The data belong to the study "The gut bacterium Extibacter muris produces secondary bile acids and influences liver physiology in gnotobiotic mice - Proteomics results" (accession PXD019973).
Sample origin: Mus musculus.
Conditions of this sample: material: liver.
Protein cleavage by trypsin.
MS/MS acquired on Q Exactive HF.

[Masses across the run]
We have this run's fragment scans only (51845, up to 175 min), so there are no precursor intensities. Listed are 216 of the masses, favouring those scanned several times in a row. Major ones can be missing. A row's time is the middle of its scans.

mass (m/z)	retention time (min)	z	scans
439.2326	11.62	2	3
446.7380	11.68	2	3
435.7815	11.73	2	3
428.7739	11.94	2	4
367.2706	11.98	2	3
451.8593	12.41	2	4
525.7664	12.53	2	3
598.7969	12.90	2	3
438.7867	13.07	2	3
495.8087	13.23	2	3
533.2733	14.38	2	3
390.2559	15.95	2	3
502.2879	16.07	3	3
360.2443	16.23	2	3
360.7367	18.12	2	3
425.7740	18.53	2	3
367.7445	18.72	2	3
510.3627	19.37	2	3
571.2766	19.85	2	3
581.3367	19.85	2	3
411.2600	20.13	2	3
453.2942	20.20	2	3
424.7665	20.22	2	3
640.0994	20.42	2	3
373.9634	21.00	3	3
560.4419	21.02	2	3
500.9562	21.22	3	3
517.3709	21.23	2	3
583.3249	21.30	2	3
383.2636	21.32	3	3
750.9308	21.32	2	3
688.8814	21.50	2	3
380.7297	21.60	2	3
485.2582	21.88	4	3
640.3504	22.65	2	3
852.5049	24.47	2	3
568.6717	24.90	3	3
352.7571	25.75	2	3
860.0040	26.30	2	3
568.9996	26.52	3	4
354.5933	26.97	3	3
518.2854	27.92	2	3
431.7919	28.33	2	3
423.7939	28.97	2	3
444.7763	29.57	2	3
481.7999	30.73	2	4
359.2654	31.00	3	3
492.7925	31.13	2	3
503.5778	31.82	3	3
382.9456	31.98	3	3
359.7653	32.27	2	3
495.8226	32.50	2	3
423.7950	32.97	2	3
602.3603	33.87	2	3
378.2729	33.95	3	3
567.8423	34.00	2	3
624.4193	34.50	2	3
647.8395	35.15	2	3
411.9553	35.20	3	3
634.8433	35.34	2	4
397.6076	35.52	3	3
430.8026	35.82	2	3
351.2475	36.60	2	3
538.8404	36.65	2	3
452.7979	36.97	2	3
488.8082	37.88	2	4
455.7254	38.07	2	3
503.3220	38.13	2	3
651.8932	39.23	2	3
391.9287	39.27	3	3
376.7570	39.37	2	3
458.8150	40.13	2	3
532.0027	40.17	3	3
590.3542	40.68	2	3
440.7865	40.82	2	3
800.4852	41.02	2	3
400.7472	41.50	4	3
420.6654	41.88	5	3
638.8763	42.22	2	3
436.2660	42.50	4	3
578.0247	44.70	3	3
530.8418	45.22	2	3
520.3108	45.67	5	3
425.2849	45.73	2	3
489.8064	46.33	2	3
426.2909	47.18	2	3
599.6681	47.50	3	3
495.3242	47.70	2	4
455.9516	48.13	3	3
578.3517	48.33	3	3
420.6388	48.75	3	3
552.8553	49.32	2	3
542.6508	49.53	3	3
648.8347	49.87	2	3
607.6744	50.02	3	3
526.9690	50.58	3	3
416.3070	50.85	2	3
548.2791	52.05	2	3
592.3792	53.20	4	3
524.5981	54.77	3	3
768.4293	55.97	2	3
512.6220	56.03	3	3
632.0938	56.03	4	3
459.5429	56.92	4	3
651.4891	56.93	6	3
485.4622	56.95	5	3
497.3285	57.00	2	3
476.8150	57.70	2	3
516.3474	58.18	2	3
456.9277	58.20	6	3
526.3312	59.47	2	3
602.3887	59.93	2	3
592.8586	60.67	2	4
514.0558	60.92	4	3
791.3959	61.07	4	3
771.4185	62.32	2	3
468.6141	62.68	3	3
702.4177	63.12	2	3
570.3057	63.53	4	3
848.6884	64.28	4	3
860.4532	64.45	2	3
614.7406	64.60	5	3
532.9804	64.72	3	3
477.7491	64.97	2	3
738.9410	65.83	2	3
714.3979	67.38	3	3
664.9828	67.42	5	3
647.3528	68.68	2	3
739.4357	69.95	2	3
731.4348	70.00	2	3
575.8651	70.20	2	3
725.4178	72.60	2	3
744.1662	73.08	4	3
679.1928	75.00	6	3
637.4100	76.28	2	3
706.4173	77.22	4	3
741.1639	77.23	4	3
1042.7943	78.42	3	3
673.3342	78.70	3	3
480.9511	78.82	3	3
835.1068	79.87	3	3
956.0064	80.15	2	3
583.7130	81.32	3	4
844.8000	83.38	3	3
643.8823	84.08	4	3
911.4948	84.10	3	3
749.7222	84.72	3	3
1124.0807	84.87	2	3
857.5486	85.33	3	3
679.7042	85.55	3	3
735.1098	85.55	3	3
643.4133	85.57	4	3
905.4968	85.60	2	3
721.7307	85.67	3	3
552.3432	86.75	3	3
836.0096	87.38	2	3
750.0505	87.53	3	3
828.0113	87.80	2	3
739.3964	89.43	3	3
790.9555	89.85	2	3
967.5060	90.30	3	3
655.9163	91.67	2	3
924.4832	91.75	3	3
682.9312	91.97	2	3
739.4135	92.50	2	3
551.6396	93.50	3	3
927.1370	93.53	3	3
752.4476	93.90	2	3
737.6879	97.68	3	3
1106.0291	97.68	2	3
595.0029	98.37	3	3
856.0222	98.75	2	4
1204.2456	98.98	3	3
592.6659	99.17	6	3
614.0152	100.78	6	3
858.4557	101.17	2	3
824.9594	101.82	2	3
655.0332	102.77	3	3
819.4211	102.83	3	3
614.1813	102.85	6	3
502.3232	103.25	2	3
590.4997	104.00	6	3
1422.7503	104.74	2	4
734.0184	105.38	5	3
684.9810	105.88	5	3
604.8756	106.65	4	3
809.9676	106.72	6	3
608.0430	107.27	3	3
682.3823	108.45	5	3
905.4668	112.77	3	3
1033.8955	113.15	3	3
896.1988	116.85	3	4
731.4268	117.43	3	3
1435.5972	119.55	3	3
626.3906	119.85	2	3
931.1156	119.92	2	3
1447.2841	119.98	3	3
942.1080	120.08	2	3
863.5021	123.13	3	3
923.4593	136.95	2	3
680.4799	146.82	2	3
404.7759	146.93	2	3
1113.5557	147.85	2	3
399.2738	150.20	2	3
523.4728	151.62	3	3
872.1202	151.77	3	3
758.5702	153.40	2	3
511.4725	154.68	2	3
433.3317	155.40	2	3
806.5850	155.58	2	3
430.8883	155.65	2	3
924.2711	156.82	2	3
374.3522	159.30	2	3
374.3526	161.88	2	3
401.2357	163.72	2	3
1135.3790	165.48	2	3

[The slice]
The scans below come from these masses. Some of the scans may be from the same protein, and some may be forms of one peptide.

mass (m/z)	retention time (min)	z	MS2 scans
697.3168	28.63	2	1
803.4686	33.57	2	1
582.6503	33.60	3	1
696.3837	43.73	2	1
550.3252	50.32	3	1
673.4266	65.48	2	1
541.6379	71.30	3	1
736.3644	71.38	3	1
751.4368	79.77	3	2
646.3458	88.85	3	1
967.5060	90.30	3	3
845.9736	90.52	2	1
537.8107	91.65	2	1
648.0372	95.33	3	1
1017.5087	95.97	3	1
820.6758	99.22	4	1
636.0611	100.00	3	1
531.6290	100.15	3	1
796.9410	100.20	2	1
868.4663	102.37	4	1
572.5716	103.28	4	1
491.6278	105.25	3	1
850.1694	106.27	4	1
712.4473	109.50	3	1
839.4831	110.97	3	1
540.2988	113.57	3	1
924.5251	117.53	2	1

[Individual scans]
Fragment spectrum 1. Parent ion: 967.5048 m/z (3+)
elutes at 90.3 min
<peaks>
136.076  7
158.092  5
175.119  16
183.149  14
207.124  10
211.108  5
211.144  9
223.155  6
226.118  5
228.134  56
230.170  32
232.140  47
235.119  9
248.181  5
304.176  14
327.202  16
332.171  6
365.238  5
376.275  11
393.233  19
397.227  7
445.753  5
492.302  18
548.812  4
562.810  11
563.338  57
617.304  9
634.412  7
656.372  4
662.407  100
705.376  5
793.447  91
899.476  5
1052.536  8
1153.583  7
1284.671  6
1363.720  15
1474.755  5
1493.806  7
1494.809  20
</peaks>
Sequences that fit:
* [+229.1629]-YVAVMPPHIGDQPLTGAYTVTLDGR - probable, 90%
From: Flavin reductase (NADPH) (Blvrb, Q923D2)
Peak labels: immonium Y (136.08) | y1-NH3 (158.09) | y1 (175.12) | internal PL-CO (183.15) | internal PH-CO (207.12) | internal PL (211.14) | internal QP (226.12) | tag ion (230.17) | y2 (232.14) | internal PH (235.12) | internal PPH (332.17) | a1 (365.24) | b1 (393.23) | b2 (492.30) | b8++ (562.81) | b3 (563.34) | internal PPHIGD (617.30) | a4 (634.41) | b4 (662.41) | b11++ (705.38) | b5 (793.45) | y10 (1052.54) | y11 (1153.58) | y13 (1363.72) | y14-NH3 (1474.76)

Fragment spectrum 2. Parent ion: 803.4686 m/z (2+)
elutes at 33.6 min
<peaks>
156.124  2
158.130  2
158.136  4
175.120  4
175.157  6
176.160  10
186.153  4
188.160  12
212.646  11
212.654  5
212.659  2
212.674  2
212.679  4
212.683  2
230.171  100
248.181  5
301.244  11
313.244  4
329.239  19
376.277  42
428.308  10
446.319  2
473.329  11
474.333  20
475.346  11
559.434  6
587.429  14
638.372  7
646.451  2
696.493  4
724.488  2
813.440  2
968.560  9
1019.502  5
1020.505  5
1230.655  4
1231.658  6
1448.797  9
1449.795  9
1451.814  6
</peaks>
Sequences that fit:
* [+229.1629]-K[+229.1629]HEDFDK[+229.1629] - probable, 90%
From: Spectrin alpha chain, non-erythrocytic 1 (Sptan1, P16546)
Peak labels: tag ion (230.17) | y1 (376.28) | a1 (559.43) | b1 (587.43) | y3 (638.37) | a2 (696.49) | b2 (724.49) | b4 (968.56) | y6 (1019.50) | y6 M+1 (1020.51) | b6 (1230.66)

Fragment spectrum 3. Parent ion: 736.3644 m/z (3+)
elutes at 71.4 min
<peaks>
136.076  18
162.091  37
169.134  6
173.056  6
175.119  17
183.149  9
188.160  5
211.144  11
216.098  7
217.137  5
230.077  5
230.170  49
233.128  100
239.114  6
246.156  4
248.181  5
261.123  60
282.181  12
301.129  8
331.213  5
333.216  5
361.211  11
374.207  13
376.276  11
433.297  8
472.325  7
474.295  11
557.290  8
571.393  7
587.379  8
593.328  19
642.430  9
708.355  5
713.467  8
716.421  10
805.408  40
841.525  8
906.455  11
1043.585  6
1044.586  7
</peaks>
Sequences that fit: unassigned

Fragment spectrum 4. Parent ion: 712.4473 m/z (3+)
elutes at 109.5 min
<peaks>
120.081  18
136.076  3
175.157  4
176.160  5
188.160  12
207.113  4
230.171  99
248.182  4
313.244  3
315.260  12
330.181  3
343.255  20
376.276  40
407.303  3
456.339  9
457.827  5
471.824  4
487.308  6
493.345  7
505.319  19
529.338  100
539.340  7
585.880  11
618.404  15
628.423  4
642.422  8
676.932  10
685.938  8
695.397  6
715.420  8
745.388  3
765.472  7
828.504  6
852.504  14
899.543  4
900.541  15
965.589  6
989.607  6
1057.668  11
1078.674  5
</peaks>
Sequences that fit:
* [+229.1629]-ILK[+229.1629]EDILSFLEK[+229.1629] - secure, 99%
From: Lipoamide acyltransferase component of branched-chain alpha-keto acid dehydrogenase complex, mitochondrial (Dbt, P53395)
Peak labels: immonium F (120.08) | tag ion (230.17) | a1 (315.26) | b1 (343.26) | y1 (376.28) | b3++ (407.30) | b2 (456.34) | b4++ (471.82) | y2-H2O (487.31) | y2 (505.32) | b5++ (529.34) | b6++ (585.88) | y3 (618.40) | b7++ (642.42) | b8-H2O++ (676.93) | b8++ (685.94) | internal LK[+229.1629]ED (715.42) | y4 (765.47) | y5 (852.50) | y6 (965.59) | b5 (1057.67) | y7 (1078.67)

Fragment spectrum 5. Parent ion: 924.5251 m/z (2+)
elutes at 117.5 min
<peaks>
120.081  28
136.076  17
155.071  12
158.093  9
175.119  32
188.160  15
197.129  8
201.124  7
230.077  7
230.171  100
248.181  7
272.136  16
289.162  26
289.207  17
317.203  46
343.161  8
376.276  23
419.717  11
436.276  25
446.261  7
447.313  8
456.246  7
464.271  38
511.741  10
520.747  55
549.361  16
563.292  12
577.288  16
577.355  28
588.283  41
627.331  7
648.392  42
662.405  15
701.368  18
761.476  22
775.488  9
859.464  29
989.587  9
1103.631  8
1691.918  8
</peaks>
Sequences that fit:
* [+229.1629]-SFIAILDNLLTENR - secure, 99%
From: Cytochrome P450 2D9 (Cyp2d9, P11714)
Peak labels: immonium F (120.08) | y1-NH3 (158.09) | y1 (175.12) | internal DN (230.08) | tag ion (230.17) | y2-NH3 (272.14) | y2 (289.16) | a1 (289.21) | b1 (317.20) | internal LDN (343.16) | a2 (436.28) | b2-H2O (446.26) | internal ILDN (456.25) | b2 (464.27) | a3 (549.36) | b3 (577.36) | b4 (648.39) | b5 (761.48) | y7 (859.46) | b7 (989.59) | b8 (1103.63)

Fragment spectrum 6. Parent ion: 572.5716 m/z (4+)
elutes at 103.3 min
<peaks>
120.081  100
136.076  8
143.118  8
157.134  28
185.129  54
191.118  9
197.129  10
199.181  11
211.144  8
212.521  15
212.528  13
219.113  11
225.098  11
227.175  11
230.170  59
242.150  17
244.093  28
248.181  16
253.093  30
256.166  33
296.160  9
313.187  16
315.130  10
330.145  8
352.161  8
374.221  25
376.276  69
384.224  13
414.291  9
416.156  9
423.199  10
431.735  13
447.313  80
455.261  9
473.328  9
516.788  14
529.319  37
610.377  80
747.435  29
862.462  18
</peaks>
Sequences that fit:
* IAALQAFADQLIAVDHYAK[+229.1629] - probable, 90%
From: Spectrin alpha chain, non-erythrocytic 1 (Sptan1, P16546)
Peak labels: immonium F (120.08) | immonium Y (136.08) | a2 (157.13) | b2 (185.13) | internal AF-CO (191.12) | internal LI-CO (199.18) | internal AF (219.11) | internal DH-CO (225.10) | internal LI (227.18) | tag ion (230.17) | internal LQ (242.15) | internal DQ (244.09) | internal DH (253.09) | b3 (256.17) | internal ALQ (313.19) | internal ADQ (315.13) | internal VDH (352.16) | y4++ (374.22) | y1 (376.28) | internal AALQ (384.22) | internal DHY (416.16) | internal AVDH (423.20) | y5++ (431.74) | y2 (447.31) | y7++ (516.79) | y3 (610.38) | y4 (747.44) | y5 (862.46)

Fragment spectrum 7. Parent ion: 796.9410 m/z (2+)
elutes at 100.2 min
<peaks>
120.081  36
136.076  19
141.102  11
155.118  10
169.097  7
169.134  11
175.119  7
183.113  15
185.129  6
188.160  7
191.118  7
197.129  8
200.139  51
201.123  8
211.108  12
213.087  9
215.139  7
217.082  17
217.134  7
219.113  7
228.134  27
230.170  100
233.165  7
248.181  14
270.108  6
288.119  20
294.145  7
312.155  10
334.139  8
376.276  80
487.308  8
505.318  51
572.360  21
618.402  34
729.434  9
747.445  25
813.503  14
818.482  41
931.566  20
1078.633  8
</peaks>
Sequences that fit:
* NLTDAFLAEIEK[+229.1629] - secure, 99%
From: Cytochrome P450 2D9 (Cyp2d9, P11714) (or a close relative)
Peak labels: immonium F (120.08) | internal LA (185.13) | internal AF-CO (191.12) | internal LT-H2O (197.13) | a2 (200.14) | b2-NH3 (211.11) | internal LT (215.14) | internal TD (217.08) | internal AF (219.11) | b2 (228.13) | tag ion (230.17) | internal TDA-H2O (270.11) | internal TDA (288.12) | b3-NH3 (312.16) | internal DAF (334.14) | y1 (376.28) | y2-H2O (487.31) | y2 (505.32) | y3 (618.40) | y4-H2O (729.43) | y4 (747.45) | y5 (818.48) | y6 (931.57) | y7 (1078.63)

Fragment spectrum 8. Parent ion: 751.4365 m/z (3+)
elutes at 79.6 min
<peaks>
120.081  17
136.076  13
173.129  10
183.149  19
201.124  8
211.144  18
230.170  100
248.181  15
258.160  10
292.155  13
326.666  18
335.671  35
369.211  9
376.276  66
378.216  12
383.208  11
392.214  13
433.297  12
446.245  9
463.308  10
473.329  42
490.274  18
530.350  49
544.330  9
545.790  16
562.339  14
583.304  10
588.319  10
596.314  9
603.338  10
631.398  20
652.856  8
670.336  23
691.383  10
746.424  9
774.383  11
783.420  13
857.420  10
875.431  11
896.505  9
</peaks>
Sequences that fit:
* [+229.1629]-ESHSILTPLVSLDTPGK[+229.1629] - secure, 99%
From: Glyoxalase domain-containing protein 4 (Glod4, Q9CPV4)
Peak labels: internal SI-CO (173.13) | internal PL-CO (183.15) | internal SI (201.12) | internal PL (211.14) | tag ion (230.17) | b3++ (292.16) | b4-H2O++ (326.67) | b4++ (335.67) | y1 (376.28) | b5-H2O++ (383.21) | b5++ (392.21) | y2 (433.30) | b2 (446.25) | b7-H2O++ (490.27) | y3 (530.35) | b3 (583.30) | y4 (631.40) | b4 (670.34) | y5 (746.42) | b5 (783.42) | b6 (896.51)

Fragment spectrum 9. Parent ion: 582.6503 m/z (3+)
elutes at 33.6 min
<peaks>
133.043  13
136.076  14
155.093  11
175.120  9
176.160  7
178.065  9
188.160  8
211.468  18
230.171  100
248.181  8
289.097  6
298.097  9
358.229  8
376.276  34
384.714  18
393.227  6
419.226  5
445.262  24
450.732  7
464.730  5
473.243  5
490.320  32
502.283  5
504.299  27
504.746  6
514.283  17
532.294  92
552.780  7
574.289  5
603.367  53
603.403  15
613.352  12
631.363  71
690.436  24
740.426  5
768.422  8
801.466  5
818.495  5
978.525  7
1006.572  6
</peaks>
Sequences that fit:
* [+229.1629]-GASSVHC[+57.0215]QSLNK[+229.1629] - secure, 99%
From: Complement component receptor 1-like protein (Cr1l, Q64735)
Peak labels: immonium C(cam) (133.04) | tag ion (230.17) | internal C[+57.0215]Q (289.10) | internal HC[+57.0215] (298.10) | b2 (358.23) | y1 (376.28) | b6++ (384.71) | b3 (445.26) | b7++ (464.73) | y2 (490.32) | a4 (504.30) | b4-H2O (514.28) | b4 (532.29) | a5 (603.37) | y3 (603.40) | b5-H2O (613.35) | b5 (631.36) | y4 (690.44) | a6 (740.43) | b6 (768.42) | y5-NH3 (801.47) | y5 (818.50) | y6 (978.53)

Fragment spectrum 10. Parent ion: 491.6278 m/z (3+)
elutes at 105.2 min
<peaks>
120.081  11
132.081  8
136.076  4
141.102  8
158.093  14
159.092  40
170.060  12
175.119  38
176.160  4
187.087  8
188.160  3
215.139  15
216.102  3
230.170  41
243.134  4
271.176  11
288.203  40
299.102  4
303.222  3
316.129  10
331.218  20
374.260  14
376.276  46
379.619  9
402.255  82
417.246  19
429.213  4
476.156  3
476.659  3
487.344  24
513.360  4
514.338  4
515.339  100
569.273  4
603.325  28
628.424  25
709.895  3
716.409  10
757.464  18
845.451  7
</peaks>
Sequences that fit:
* [+229.1629]-TALLELWELR - secure, 99%
From: Spectrin alpha chain, non-erythrocytic 1 (Sptan1, P16546)
Peak labels: y1-NH3 (158.09) | immonium W (159.09) | y1 (175.12) | internal LE-CO (215.14) | tag ion (230.17) | internal LE (243.13) | y2-NH3 (271.18) | y2 (288.20) | a1 (303.22) | internal WE (316.13) | b1 (331.22) | a2 (374.26) | b2 (402.26) | y3 (417.25) | internal ELW (429.21) | a3 (487.34) | b3 (515.34) | y4 (603.33) | b4 (628.42) | y5 (716.41) | b5 (757.46) | y6 (845.45)

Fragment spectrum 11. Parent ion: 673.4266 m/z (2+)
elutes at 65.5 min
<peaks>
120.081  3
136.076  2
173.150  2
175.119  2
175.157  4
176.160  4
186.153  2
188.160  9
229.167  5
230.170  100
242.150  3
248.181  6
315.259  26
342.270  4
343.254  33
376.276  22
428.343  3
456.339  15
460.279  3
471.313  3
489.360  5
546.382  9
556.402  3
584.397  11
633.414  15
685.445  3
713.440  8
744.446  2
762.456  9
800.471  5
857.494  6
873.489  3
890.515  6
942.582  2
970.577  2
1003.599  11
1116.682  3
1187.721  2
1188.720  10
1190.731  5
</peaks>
Sequences that fit:
* [+229.1629]-ILQESGLK[+229.1629] - secure, 98%
From: Flavin reductase (NADPH) (Blvrb, Q923D2)
Peak labels: tag ion (230.17) | internal LQ (242.15) | a1 (315.26) | b1 (343.25) | y1 (376.28) | a2 (428.34) | b2 (456.34) | y2 (489.36) | y3 (546.38) | a3 (556.40) | b3 (584.40) | y4 (633.41) | a4 (685.45) | b4 (713.44) | y5-H2O (744.45) | y5 (762.46) | b5 (800.47) | b6 (857.49) | y6-NH3 (873.49) | y6 (890.52) | a7 (942.58) | b7 (970.58) | y7 (1003.60)

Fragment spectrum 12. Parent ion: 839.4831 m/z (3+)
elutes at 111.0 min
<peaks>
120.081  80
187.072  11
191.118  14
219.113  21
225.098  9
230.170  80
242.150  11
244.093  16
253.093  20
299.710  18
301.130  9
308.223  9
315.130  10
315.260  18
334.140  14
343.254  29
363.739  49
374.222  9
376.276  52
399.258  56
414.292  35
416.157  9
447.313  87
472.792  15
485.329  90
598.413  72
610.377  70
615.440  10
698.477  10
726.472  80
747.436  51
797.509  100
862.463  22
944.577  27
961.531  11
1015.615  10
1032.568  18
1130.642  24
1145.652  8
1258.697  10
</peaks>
Against scan 6, this peptide measures about 229.17 Da heavier. Recurring here: that scan's y1, y2, y3, y4, y4++ and y5. Moved by the same mass: that scan's b2 to 414.29, b3 to 485.33.
Sequences that fit:
* [+229.1629]-IAALQAFADQLIAVDHYAK[+229.1629] - secure, 99%
From: Spectrin alpha chain, non-erythrocytic 1 (Sptan1, P16546)
Peak labels: immonium F (120.08) | internal AD (187.07) | internal AF-CO (191.12) | internal AF (219.11) | internal DH-CO (225.10) | tag ion (230.17) | internal LQ (242.15) | internal DQ (244.09) | internal DH (253.09) | internal HY (301.13) | internal ADQ (315.13) | a1 (315.26) | internal FAD (334.14) | b1 (343.25) | y4++ (374.22) | y1 (376.28) | b2 (414.29) | internal DHY (416.16) | y2 (447.31) | b3 (485.33) | b4 (598.41) | y3 (610.38) | a5 (698.48) | b5 (726.47) | y4 (747.44) | b6 (797.51) | y5 (862.46) | b7 (944.58) | y6 (961.53) | b8 (1015.62) | y7 (1032.57) | b9 (1130.64) | y8 (1145.65) | b10 (1258.70)

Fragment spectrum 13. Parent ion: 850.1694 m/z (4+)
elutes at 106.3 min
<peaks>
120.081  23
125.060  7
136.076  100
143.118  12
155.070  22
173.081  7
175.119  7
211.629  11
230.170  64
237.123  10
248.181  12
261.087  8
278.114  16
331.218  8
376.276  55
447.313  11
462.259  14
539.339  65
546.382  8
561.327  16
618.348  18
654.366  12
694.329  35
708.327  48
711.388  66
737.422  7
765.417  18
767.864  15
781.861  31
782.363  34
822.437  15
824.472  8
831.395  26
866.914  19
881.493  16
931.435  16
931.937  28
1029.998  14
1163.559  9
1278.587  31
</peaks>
Sequences that fit:
* [+229.1629]-TMVGFGPEDDHFVAELTYNYGIGDYK[+229.1629] selected as M+1 - secure, 98%
From: Glyoxalase domain-containing protein 4 (Glod4, Q9CPV4)
Peak labels: immonium F (120.08) | immonium Y (136.08) | tag ion (230.17) | internal YN (278.11) | b1 (331.22) | y1 (376.28) | b2 (462.26) | y2 (539.34) | b3 (561.33) | b4 (618.35) | y3 (654.37) | b11++ (708.33) | y4 (711.39) | a5 (737.42) | b5 (765.42) | b12++ (781.86) | b12++ M+1 (782.36) | b6 (822.44) | y5 (824.47) | b13++ (831.40) | b14++ (866.91) | y6 (881.49) | b15++ (931.44) | b15++ M+1 (931.94) | b9 (1163.56) | b10 (1278.59)

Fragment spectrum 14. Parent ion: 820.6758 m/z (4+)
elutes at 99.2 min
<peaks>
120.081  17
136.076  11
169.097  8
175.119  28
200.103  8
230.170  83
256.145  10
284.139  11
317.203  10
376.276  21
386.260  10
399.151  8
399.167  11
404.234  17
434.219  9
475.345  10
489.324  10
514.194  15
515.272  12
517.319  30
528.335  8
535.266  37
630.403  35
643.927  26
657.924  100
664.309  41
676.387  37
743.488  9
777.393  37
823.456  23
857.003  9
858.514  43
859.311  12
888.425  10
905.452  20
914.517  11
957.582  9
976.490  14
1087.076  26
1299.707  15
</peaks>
Sequences that fit:
* [+229.1629]-SSILLDVK[+229.1629]PWDDETDMAQLETC[+57.0215]VR - probable, 90%
From: Elongation factor 1-delta (Eef1d, P57776)
Peak labels: y1 (175.12) | internal AQ (200.10) | tag ion (230.17) | internal PW-CO (256.15) | internal PW (284.14) | b1 (317.20) | internal PWD (399.17) | b2 (404.23) | y3 (434.22) | a3 (489.32) | internal PWDD (514.19) | b3 (517.32) | y4 (535.27) | b4 (630.40) | b8++ (657.92) | y5 (664.31) | b5 (743.49) | y6 (777.39) | b11++ (857.00) | b6 (858.51) | y7-NH3 (888.43) | y7 (905.45) | b12++ (914.52) | b7 (957.58) | y8 (976.49) | b15++ (1087.08)

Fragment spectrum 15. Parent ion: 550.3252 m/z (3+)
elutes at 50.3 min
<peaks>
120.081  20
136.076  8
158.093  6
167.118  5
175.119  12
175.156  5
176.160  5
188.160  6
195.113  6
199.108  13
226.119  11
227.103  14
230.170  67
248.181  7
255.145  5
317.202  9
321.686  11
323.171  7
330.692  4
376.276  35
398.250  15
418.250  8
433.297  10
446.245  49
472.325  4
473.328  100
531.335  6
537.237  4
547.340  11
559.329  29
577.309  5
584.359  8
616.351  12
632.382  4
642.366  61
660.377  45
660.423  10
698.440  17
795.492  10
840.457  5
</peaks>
Sequences that fit:
* [+229.1629]-SEITPPPPQPK[+229.1629] - secure, 99%
From: Lipoamide acyltransferase component of branched-chain alpha-keto acid dehydrogenase complex, mitochondrial (Dbt, P53395)
Peak labels: internal PP-CO (167.12) | internal PP (195.11) | internal TP (199.11) | internal PQ (226.12) | tag ion (230.17) | b1 (317.20) | internal PPQ (323.17) | y1 (376.28) | y5++ (398.25) | a2 (418.25) | b2 (446.25) | y2 (473.33) | a3 (531.34) | b3 (559.33) | y3-NH3 (584.36) | a4 (632.38) | b4-H2O (642.37) | b4 (660.38) | y4 (698.44) | y5 (795.49)

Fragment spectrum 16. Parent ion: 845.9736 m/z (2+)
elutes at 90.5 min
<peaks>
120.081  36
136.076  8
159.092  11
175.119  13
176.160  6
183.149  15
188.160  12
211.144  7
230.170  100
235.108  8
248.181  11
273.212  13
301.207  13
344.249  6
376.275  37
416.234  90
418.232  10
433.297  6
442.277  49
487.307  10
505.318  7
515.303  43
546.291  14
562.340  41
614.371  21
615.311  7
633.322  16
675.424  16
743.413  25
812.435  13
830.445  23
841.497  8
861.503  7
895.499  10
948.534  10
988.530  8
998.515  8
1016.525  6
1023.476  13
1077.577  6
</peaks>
Sequences that fit:
* [+229.1629]-ADVVESWIGEK[+229.1629] - secure, 99%
From: Spectrin alpha chain, non-erythrocytic 1 (Sptan1, P16546) (or a close relative)
Peak labels: immonium W (159.09) | tag ion (230.17) | a1 (273.21) | b1 (301.21) | y1 (376.28) | b2 (416.23) | a3 (487.31) | y2 (505.32) | b3 (515.30) | y3 (562.34) | b4 (614.37) | y4 (675.42) | b5 (743.41) | b6-H2O (812.44) | b6 (830.45) | y5 (861.50) | y6 (948.53) | a7 (988.53) | b7-H2O (998.52) | b7 (1016.53) | y7 (1077.58)

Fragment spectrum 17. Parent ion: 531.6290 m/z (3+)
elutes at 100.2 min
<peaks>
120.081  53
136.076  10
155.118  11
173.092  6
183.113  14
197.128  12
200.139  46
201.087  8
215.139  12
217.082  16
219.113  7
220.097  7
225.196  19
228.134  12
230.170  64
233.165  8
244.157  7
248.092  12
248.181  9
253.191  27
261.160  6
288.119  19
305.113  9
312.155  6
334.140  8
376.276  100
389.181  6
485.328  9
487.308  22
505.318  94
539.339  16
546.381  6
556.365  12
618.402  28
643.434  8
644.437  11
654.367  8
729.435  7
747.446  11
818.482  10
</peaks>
The same neutral mass as scan 7, at another charge and at about the same time. The peaks in common include scan 7's b2, y1, y2, y3, y4 and y5.
Sequences that fit:
* NLTDAFLAEIEK[+229.1629] - secure, 99%
From: Cytochrome P450 2D9 (Cyp2d9, P11714) (or a close relative)
Peak labels: immonium F (120.08) | internal AE-CO (173.09) | internal LT-H2O (197.13) | a2 (200.14) | internal AE (201.09) | internal LT (215.14) | internal TD (217.08) | internal AF (219.11) | b2 (228.13) | tag ion (230.17) | internal FL-CO (233.17) | y2-H2O++ (244.16) | internal FL (261.16) | internal TDA (288.12) | b3-NH3 (312.16) | internal DAF (334.14) | y1 (376.28) | y2-H2O (487.31) | y2 (505.32) | y3 (618.40) | y4-H2O (729.44) | y4 (747.45) | y5 (818.48)

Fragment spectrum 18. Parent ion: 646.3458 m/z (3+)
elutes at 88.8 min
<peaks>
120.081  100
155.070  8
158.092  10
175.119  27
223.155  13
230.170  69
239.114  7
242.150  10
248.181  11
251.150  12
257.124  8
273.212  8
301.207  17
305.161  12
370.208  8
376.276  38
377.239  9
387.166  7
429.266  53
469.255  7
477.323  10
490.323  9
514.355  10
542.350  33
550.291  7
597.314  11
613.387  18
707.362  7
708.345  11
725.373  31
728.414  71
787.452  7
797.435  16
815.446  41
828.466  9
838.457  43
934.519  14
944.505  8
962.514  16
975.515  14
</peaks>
Sequences that fit:
* [+229.1629]-AQLADSFHLQQFFR - secure, 99%
From: Spectrin alpha chain, non-erythrocytic 1 (Sptan1, P16546)
Peak labels: immonium F (120.08) | y1-NH3 (158.09) | y1 (175.12) | internal HL-CO (223.16) | tag ion (230.17) | internal QL (242.15) | internal HL (251.15) | internal QQ (257.12) | a1 (273.21) | b1 (301.21) | y2-NH3 (305.16) | internal LQQ (370.21) | b2 (429.27) | y3 (469.26) | a3 (514.36) | b3 (542.35) | b8++ (550.29) | y4 (597.31) | b4 (613.39) | y5-NH3 (708.35) | y5 (725.37) | b5 (728.41) | a6 (787.45) | b6-H2O (797.44) | b6 (815.45) | y6 (838.46) | a7 (934.52) | b7-H2O (944.51) | b7 (962.51) | y7 (975.52)

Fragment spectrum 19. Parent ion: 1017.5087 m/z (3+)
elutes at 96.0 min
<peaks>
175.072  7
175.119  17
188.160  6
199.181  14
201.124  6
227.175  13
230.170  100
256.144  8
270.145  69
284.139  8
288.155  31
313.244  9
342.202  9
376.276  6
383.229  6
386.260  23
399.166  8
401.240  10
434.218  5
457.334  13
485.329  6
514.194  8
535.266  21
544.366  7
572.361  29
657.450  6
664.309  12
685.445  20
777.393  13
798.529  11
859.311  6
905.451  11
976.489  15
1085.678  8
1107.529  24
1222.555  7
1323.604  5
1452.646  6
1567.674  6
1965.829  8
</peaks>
Compared with scan 14, the neutral mass is about 229.17 Da lighter. Shared peaks include scan 14's y1, y3, y4, y5, y6, y7 and y8. Moved by the same mass: that scan's b3 to 288.16, b4 to 401.24.
Sequences that fit:
* SSILLDVK[+229.1629]PWDDETDMAQLETC[+57.0215]VR - secure, 99%
From: Elongation factor 1-delta (Eef1d, P57776)
Peak labels: b2 (175.07) | y1 (175.12) | internal IL-CO (199.18) | internal SI (201.12) | internal IL (227.18) | tag ion (230.17) | internal PW-CO (256.14) | b3-H2O (270.15) | internal PW (284.14) | b3 (288.16) | internal LLD (342.20) | b4-H2O (383.23) | internal PWD (399.17) | b4 (401.24) | y3 (434.22) | internal VK[+229.1629] (457.33) | internal PWDD (514.19) | y4 (535.27) | internal DVK[+229.1629] (572.36) | y5 (664.31) | internal LDVK[+229.1629] (685.45) | y6 (777.39) | y7 (905.45) | y8 (976.49) | b8 (1085.68) | y9 (1107.53) | y10 (1222.56) | y11 (1323.60) | y12 (1452.65) | y13 (1567.67) | y16 (1965.83)

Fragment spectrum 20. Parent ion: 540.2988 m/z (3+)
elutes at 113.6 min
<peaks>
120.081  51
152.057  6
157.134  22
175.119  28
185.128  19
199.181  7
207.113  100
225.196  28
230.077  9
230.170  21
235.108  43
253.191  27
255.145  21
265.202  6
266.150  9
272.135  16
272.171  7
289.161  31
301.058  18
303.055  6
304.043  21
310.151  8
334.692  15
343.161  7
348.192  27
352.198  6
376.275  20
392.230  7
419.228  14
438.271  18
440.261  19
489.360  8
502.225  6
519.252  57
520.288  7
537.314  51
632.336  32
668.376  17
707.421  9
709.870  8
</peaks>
Compared with scan 5, this peptide measures about 229.16 Da lighter. Shared peaks include scan 5's y1 and y2. Shifted by that mass: scan 5's b2 to 235.11, b3 to 348.19, b4 to 419.23.
Sequences that fit:
* SFIAILDNLLTENR - secure, 99%
From: Cytochrome P450 2D9 (Cyp2d9, P11714)
Peak labels: immonium F (120.08) | internal IA-CO (157.13) | y1 (175.12) | internal IA (185.13) | a2 (207.11) | internal DN (230.08) | b2 (235.11) | y2-NH3 (272.14) | y2 (289.16) | internal LDN (343.16) | b3 (348.19) | b4 (419.23) | y4-NH3 (502.23) | y4 (519.25) | y5 (632.34)

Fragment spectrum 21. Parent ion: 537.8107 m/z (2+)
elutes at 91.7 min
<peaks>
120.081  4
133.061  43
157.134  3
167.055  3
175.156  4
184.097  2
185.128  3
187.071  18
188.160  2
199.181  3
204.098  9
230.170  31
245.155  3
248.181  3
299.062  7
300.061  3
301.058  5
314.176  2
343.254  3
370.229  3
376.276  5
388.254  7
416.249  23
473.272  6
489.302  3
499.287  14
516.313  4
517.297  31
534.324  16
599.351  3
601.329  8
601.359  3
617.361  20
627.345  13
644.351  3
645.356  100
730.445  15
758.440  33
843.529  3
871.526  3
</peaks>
Sequences that fit:
* [+229.1629]-WTQLLAN - secure, 99%
From: Spectrin alpha chain, non-erythrocytic 1 (Sptan1, P16546)
Peak labels: y1 (133.06) | internal LA-CO (157.13) | internal LA (185.13) | y2-NH3 (187.07) | y2 (204.10) | tag ion (230.17) | a1 (388.25) | b1 (416.25) | a2 (489.30) | b2-H2O (499.29) | b2 (517.30) | a3 (617.36) | b3-H2O (627.35) | b3 (645.36) | a4 (730.45) | b4 (758.44) | a5 (843.53) | b5 (871.53)

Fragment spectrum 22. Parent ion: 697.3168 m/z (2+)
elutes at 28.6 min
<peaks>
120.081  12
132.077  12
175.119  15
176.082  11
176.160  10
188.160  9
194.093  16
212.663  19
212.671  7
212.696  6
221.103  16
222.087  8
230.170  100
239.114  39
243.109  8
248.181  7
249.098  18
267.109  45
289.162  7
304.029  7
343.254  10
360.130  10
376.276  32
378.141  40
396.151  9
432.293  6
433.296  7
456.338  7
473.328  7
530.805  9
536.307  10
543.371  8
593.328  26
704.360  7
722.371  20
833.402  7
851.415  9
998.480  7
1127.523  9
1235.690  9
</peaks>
Sequences that fit:
* HEEFEEGC[+57.0215]K[+229.1629] - secure, 99%
From: Glyoxalase domain-containing protein 4 (Glod4, Q9CPV4)
Peak labels: immonium F (120.08) | tag ion (230.17) | a2 (239.11) | b2-H2O (249.10) | b2 (267.11) | y1 (376.28) | b3-H2O (378.14) | b3 (396.15) | y2 (536.31) | y3 (593.33) | y4-H2O (704.36) | y4 (722.37) | y5-H2O (833.40) | y5 (851.42) | y6 (998.48) | y7 (1127.52)

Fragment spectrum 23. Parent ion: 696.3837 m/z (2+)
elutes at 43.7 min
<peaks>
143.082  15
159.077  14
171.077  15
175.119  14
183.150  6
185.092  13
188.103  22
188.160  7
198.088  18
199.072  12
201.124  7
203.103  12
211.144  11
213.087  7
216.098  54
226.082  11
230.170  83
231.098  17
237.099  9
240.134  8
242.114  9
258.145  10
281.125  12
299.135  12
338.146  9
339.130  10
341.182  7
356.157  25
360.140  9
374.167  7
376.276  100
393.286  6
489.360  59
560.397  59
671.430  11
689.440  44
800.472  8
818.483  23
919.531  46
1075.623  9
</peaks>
Sequences that fit:
* NTTGVTEEALK[+229.1629] - secure, 99%
From: Spectrin alpha chain, non-erythrocytic 1 (Sptan1, P16546)
Peak labels: internal TG (159.08) | internal TT-H2O (185.09) | a2 (188.10) | b2-H2O (198.09) | b2-NH3 (199.07) | internal VT (201.12) | internal TT (203.10) | internal TE-H2O (213.09) | b2 (216.10) | tag ion (230.17) | internal TE (231.10) | internal TGV-H2O (240.13) | internal TGV (258.15) | b3-H2O (299.14) | b4-H2O (356.16) | internal TEE (360.14) | b4 (374.17) | y1 (376.28) | y2 (489.36) | y3 (560.40) | y4-H2O (671.43) | y4 (689.44) | y5-H2O (800.47) | y5 (818.48) | y6 (919.53) | y8 (1075.62)

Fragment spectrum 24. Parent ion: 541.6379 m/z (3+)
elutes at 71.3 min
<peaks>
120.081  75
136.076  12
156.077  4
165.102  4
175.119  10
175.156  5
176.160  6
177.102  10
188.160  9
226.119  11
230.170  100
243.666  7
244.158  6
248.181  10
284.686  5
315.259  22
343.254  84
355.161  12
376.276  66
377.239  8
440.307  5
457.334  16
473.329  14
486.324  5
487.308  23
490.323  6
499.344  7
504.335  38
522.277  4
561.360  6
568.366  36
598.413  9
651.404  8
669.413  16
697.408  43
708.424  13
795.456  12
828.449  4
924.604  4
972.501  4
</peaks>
Sequences that fit:
* [+229.1629]-LPQEMSGFQK[+229.1629] - secure, 99%
From: Complement component receptor 1-like protein (Cr1l, Q64735)
Peak labels: immonium F (120.08) | internal PQ (226.12) | tag ion (230.17) | y2-NH3++ (244.16) | a1 (315.26) | b1 (343.25) | internal PQE (355.16) | y1 (376.28) | b2 (440.31) | y2-H2O (486.32) | y2-NH3 (487.31) | y2 (504.34) | b3 (568.37) | y3 (651.40) | a4 (669.41) | b4 (697.41) | y4 (708.42) | y5 (795.46) | b5 (828.45) | b7 (972.50)

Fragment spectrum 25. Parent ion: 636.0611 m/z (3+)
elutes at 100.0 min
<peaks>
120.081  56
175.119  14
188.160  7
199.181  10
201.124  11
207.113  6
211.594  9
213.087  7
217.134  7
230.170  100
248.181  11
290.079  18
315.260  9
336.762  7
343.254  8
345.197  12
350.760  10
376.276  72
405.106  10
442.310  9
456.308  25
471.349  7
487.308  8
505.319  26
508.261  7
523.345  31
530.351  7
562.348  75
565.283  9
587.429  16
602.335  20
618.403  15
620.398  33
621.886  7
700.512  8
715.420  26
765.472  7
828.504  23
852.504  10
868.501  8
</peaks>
Against scan 4, this peptide measures about 229.16 Da lighter. Recurring here: scan 4's y1, y2, y3, y4 and y5. Moved by the same mass: that scan's b5 to 828.50.
Sequences that fit:
* ILK[+229.1629]EDILSFLEK[+229.1629] - secure, 98%
From: Lipoamide acyltransferase component of branched-chain alpha-keto acid dehydrogenase complex, mitochondrial (Dbt, P53395)
Peak labels: immonium F (120.08) | a2 (199.18) | tag ion (230.17) | y1 (376.28) | y2-H2O (487.31) | y2 (505.32) | b8-H2O++ (562.35) | internal K[+229.1629]ED (602.34) | y3 (618.40) | internal LK[+229.1629]ED (715.42) | y4 (765.47) | b5 (828.50) | y5 (852.50)

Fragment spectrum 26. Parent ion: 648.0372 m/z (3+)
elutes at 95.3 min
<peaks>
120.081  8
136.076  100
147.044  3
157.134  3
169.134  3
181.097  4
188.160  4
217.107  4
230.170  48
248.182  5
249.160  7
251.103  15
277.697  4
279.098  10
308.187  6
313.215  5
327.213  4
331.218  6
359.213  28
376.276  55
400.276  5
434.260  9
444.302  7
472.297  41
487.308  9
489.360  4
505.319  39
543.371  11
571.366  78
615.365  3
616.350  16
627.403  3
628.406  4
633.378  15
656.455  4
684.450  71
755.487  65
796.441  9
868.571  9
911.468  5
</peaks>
Sequences that fit:
* [+229.1629]-ELVLALYDYQEK[+229.1629] - secure, 99%
From: Spectrin alpha chain, non-erythrocytic 1 (Sptan1, P16546)
Peak labels: immonium Y (136.08) | tag ion (230.17) | internal YD-CO (251.10) | internal YD (279.10) | y3-H2O++ (308.19) | a1 (331.22) | b1 (359.21) | y1 (376.28) | a2 (444.30) | b2 (472.30) | y2-H2O (487.31) | y2 (505.32) | a3 (543.37) | b3 (571.37) | y3-H2O (615.37) | y3-NH3 (616.35) | y3 (633.38) | a4 (656.46) | b4 (684.45) | b5 (755.49) | y4 (796.44) | b6 (868.57) | y5 (911.47)

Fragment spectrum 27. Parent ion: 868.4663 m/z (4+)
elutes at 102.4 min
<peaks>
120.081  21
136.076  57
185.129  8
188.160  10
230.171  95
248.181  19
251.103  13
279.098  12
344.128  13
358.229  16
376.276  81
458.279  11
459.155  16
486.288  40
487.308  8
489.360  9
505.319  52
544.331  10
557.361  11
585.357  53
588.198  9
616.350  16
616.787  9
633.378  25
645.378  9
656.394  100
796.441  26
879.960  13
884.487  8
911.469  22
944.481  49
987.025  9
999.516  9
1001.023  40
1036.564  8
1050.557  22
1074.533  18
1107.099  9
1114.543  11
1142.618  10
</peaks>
Compared with scan 26, this peptide measures about 1528.75 Da heavier. Shared peaks include that scan's y1, y2, y3, y4 and y5.
Sequences that fit:
* [+229.1629]-QQVAPMDDETGK[+229.1629]ELVLALYDYQEK[+229.1629] - secure, 99%
From: Spectrin alpha chain, non-erythrocytic 1 (Sptan1, P16546)
Peak labels: immonium Y (136.08) | internal LA (185.13) | tag ion (230.17) | internal YD-CO (251.10) | internal YD (279.10) | internal PMD (344.13) | b1 (358.23) | y1 (376.28) | internal PMDD (459.16) | b2 (486.29) | y2-H2O (487.31) | y2 (505.32) | internal GK[+229.1629]E (544.33) | a3 (557.36) | b3 (585.36) | internal PMDDE (588.20) | y3-NH3 (616.35) | y3 (633.38) | internal ETGK[+229.1629] (645.38) | b4 (656.39) | y4 (796.44) | b12++ (879.96) | b6 (884.49) | y5 (911.47) | b13++ (944.48) | b7 (999.52) | b14++ (1001.02) | b15++ (1050.56) | y6 (1074.53) | b16++ (1107.10) | b8 (1114.54) | b17++ (1142.62)

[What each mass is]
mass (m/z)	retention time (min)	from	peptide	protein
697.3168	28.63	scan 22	HEEFEEGC[+57.0215]K[+229.1629]	Glod4
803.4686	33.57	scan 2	[+229.1629]-K[+229.1629]HEDFDK[+229.1629]	Sptan1
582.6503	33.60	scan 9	[+229.1629]-GASSVHC[+57.0215]QSLNK[+229.1629]	Cr1l
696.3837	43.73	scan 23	NTTGVTEEALK[+229.1629]	Sptan1
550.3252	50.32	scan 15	[+229.1629]-SEITPPPPQPK[+229.1629]	Dbt
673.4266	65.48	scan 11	[+229.1629]-ILQESGLK[+229.1629]	Blvrb
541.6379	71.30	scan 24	[+229.1629]-LPQEMSGFQK[+229.1629]	Cr1l
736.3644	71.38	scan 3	unlabelled	-
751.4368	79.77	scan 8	[+229.1629]-ESHSILTPLVSLDTPGK[+229.1629]	Glod4
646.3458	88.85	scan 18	[+229.1629]-AQLADSFHLQQFFR	Sptan1
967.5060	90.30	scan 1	[+229.1629]-YVAVMPPHIGDQPLTGAYTVTLDGR	Blvrb
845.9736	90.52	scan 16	[+229.1629]-ADVVESWIGEK[+229.1629]	Sptan1 (or a close relative)
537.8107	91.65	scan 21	[+229.1629]-WTQLLAN	Sptan1
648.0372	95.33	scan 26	[+229.1629]-ELVLALYDYQEK[+229.1629]	Sptan1
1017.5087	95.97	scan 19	SSILLDVK[+229.1629]PWDDETDMAQLETC[+57.0215]VR	Eef1d
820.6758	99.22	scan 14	[+229.1629]-SSILLDVK[+229.1629]PWDDETDMAQLETC[+57.0215]VR	Eef1d
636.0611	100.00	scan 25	ILK[+229.1629]EDILSFLEK[+229.1629]	Dbt
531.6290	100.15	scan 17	NLTDAFLAEIEK[+229.1629]	Cyp2d9 (or a close relative)
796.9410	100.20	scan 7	NLTDAFLAEIEK[+229.1629]	Cyp2d9 (or a close relative)
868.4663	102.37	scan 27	[+229.1629]-QQVAPMDDETGK[+229.1629]ELVLALYDYQEK[+229.1629]	Sptan1
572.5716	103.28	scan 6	IAALQAFADQLIAVDHYAK[+229.1629]	Sptan1
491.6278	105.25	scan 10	[+229.1629]-TALLELWELR	Sptan1
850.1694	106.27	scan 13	[+229.1629]-TMVGFGPEDDHFVAELTYNYGIGDYK[+229.1629] selected as M+1	Glod4
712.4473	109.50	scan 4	[+229.1629]-ILK[+229.1629]EDILSFLEK[+229.1629]	Dbt
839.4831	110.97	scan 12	[+229.1629]-IAALQAFADQLIAVDHYAK[+229.1629]	Sptan1
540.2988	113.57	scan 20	SFIAILDNLLTENR	Cyp2d9
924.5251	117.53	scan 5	[+229.1629]-SFIAILDNLLTENR	Cyp2d9

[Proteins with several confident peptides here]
- Scans 1 and 11: 2 peptides of Flavin reductase (NADPH) (Blvrb, Q923D2). These scans cover residues 138-170 of its 206 residues.
- Scans 2, 6, 10, 12, 16, 18, 21, 23, 26 and 27: 9 peptides of Spectrin alpha chain, non-erythrocytic 1 (Sptan1, P16546). These scans cover residues 450-459, 567-580, 958-981, 1486-1492, 1501-1519, 1985-1995, 2065-2071 and 2316-2326 of its 2472 residues. 1 of the peptides could also come from a close relative.
- Scans 4, 15 and 25: 2 peptides of Lipoamide acyltransferase component of branched-chain alpha-keto acid dehydrogenase complex, mitochondrial (Dbt, P53395). These scans cover residues 200-211 and 223-233 of its 482 residues.
- Scans 5, 7, 17 and 20: 2 peptides of Cytochrome P450 2D9 (Cyp2d9, P11714). These scans cover residues 249-262 and 273-284 of its 504 residues. 1 of the peptides could also come from a close relative.
- Scans 8, 13 and 22: 3 peptides of Glyoxalase domain-containing protein 4 (Glod4, Q9CPV4). These scans cover residues 34-42, 56-81 and 221-237 of its 298 residues.
- Scans 9 and 24: 2 peptides of Complement component receptor 1-like protein (Cr1l, Q64735). These scans cover residues 317-328 and 344-353 of its 483 residues.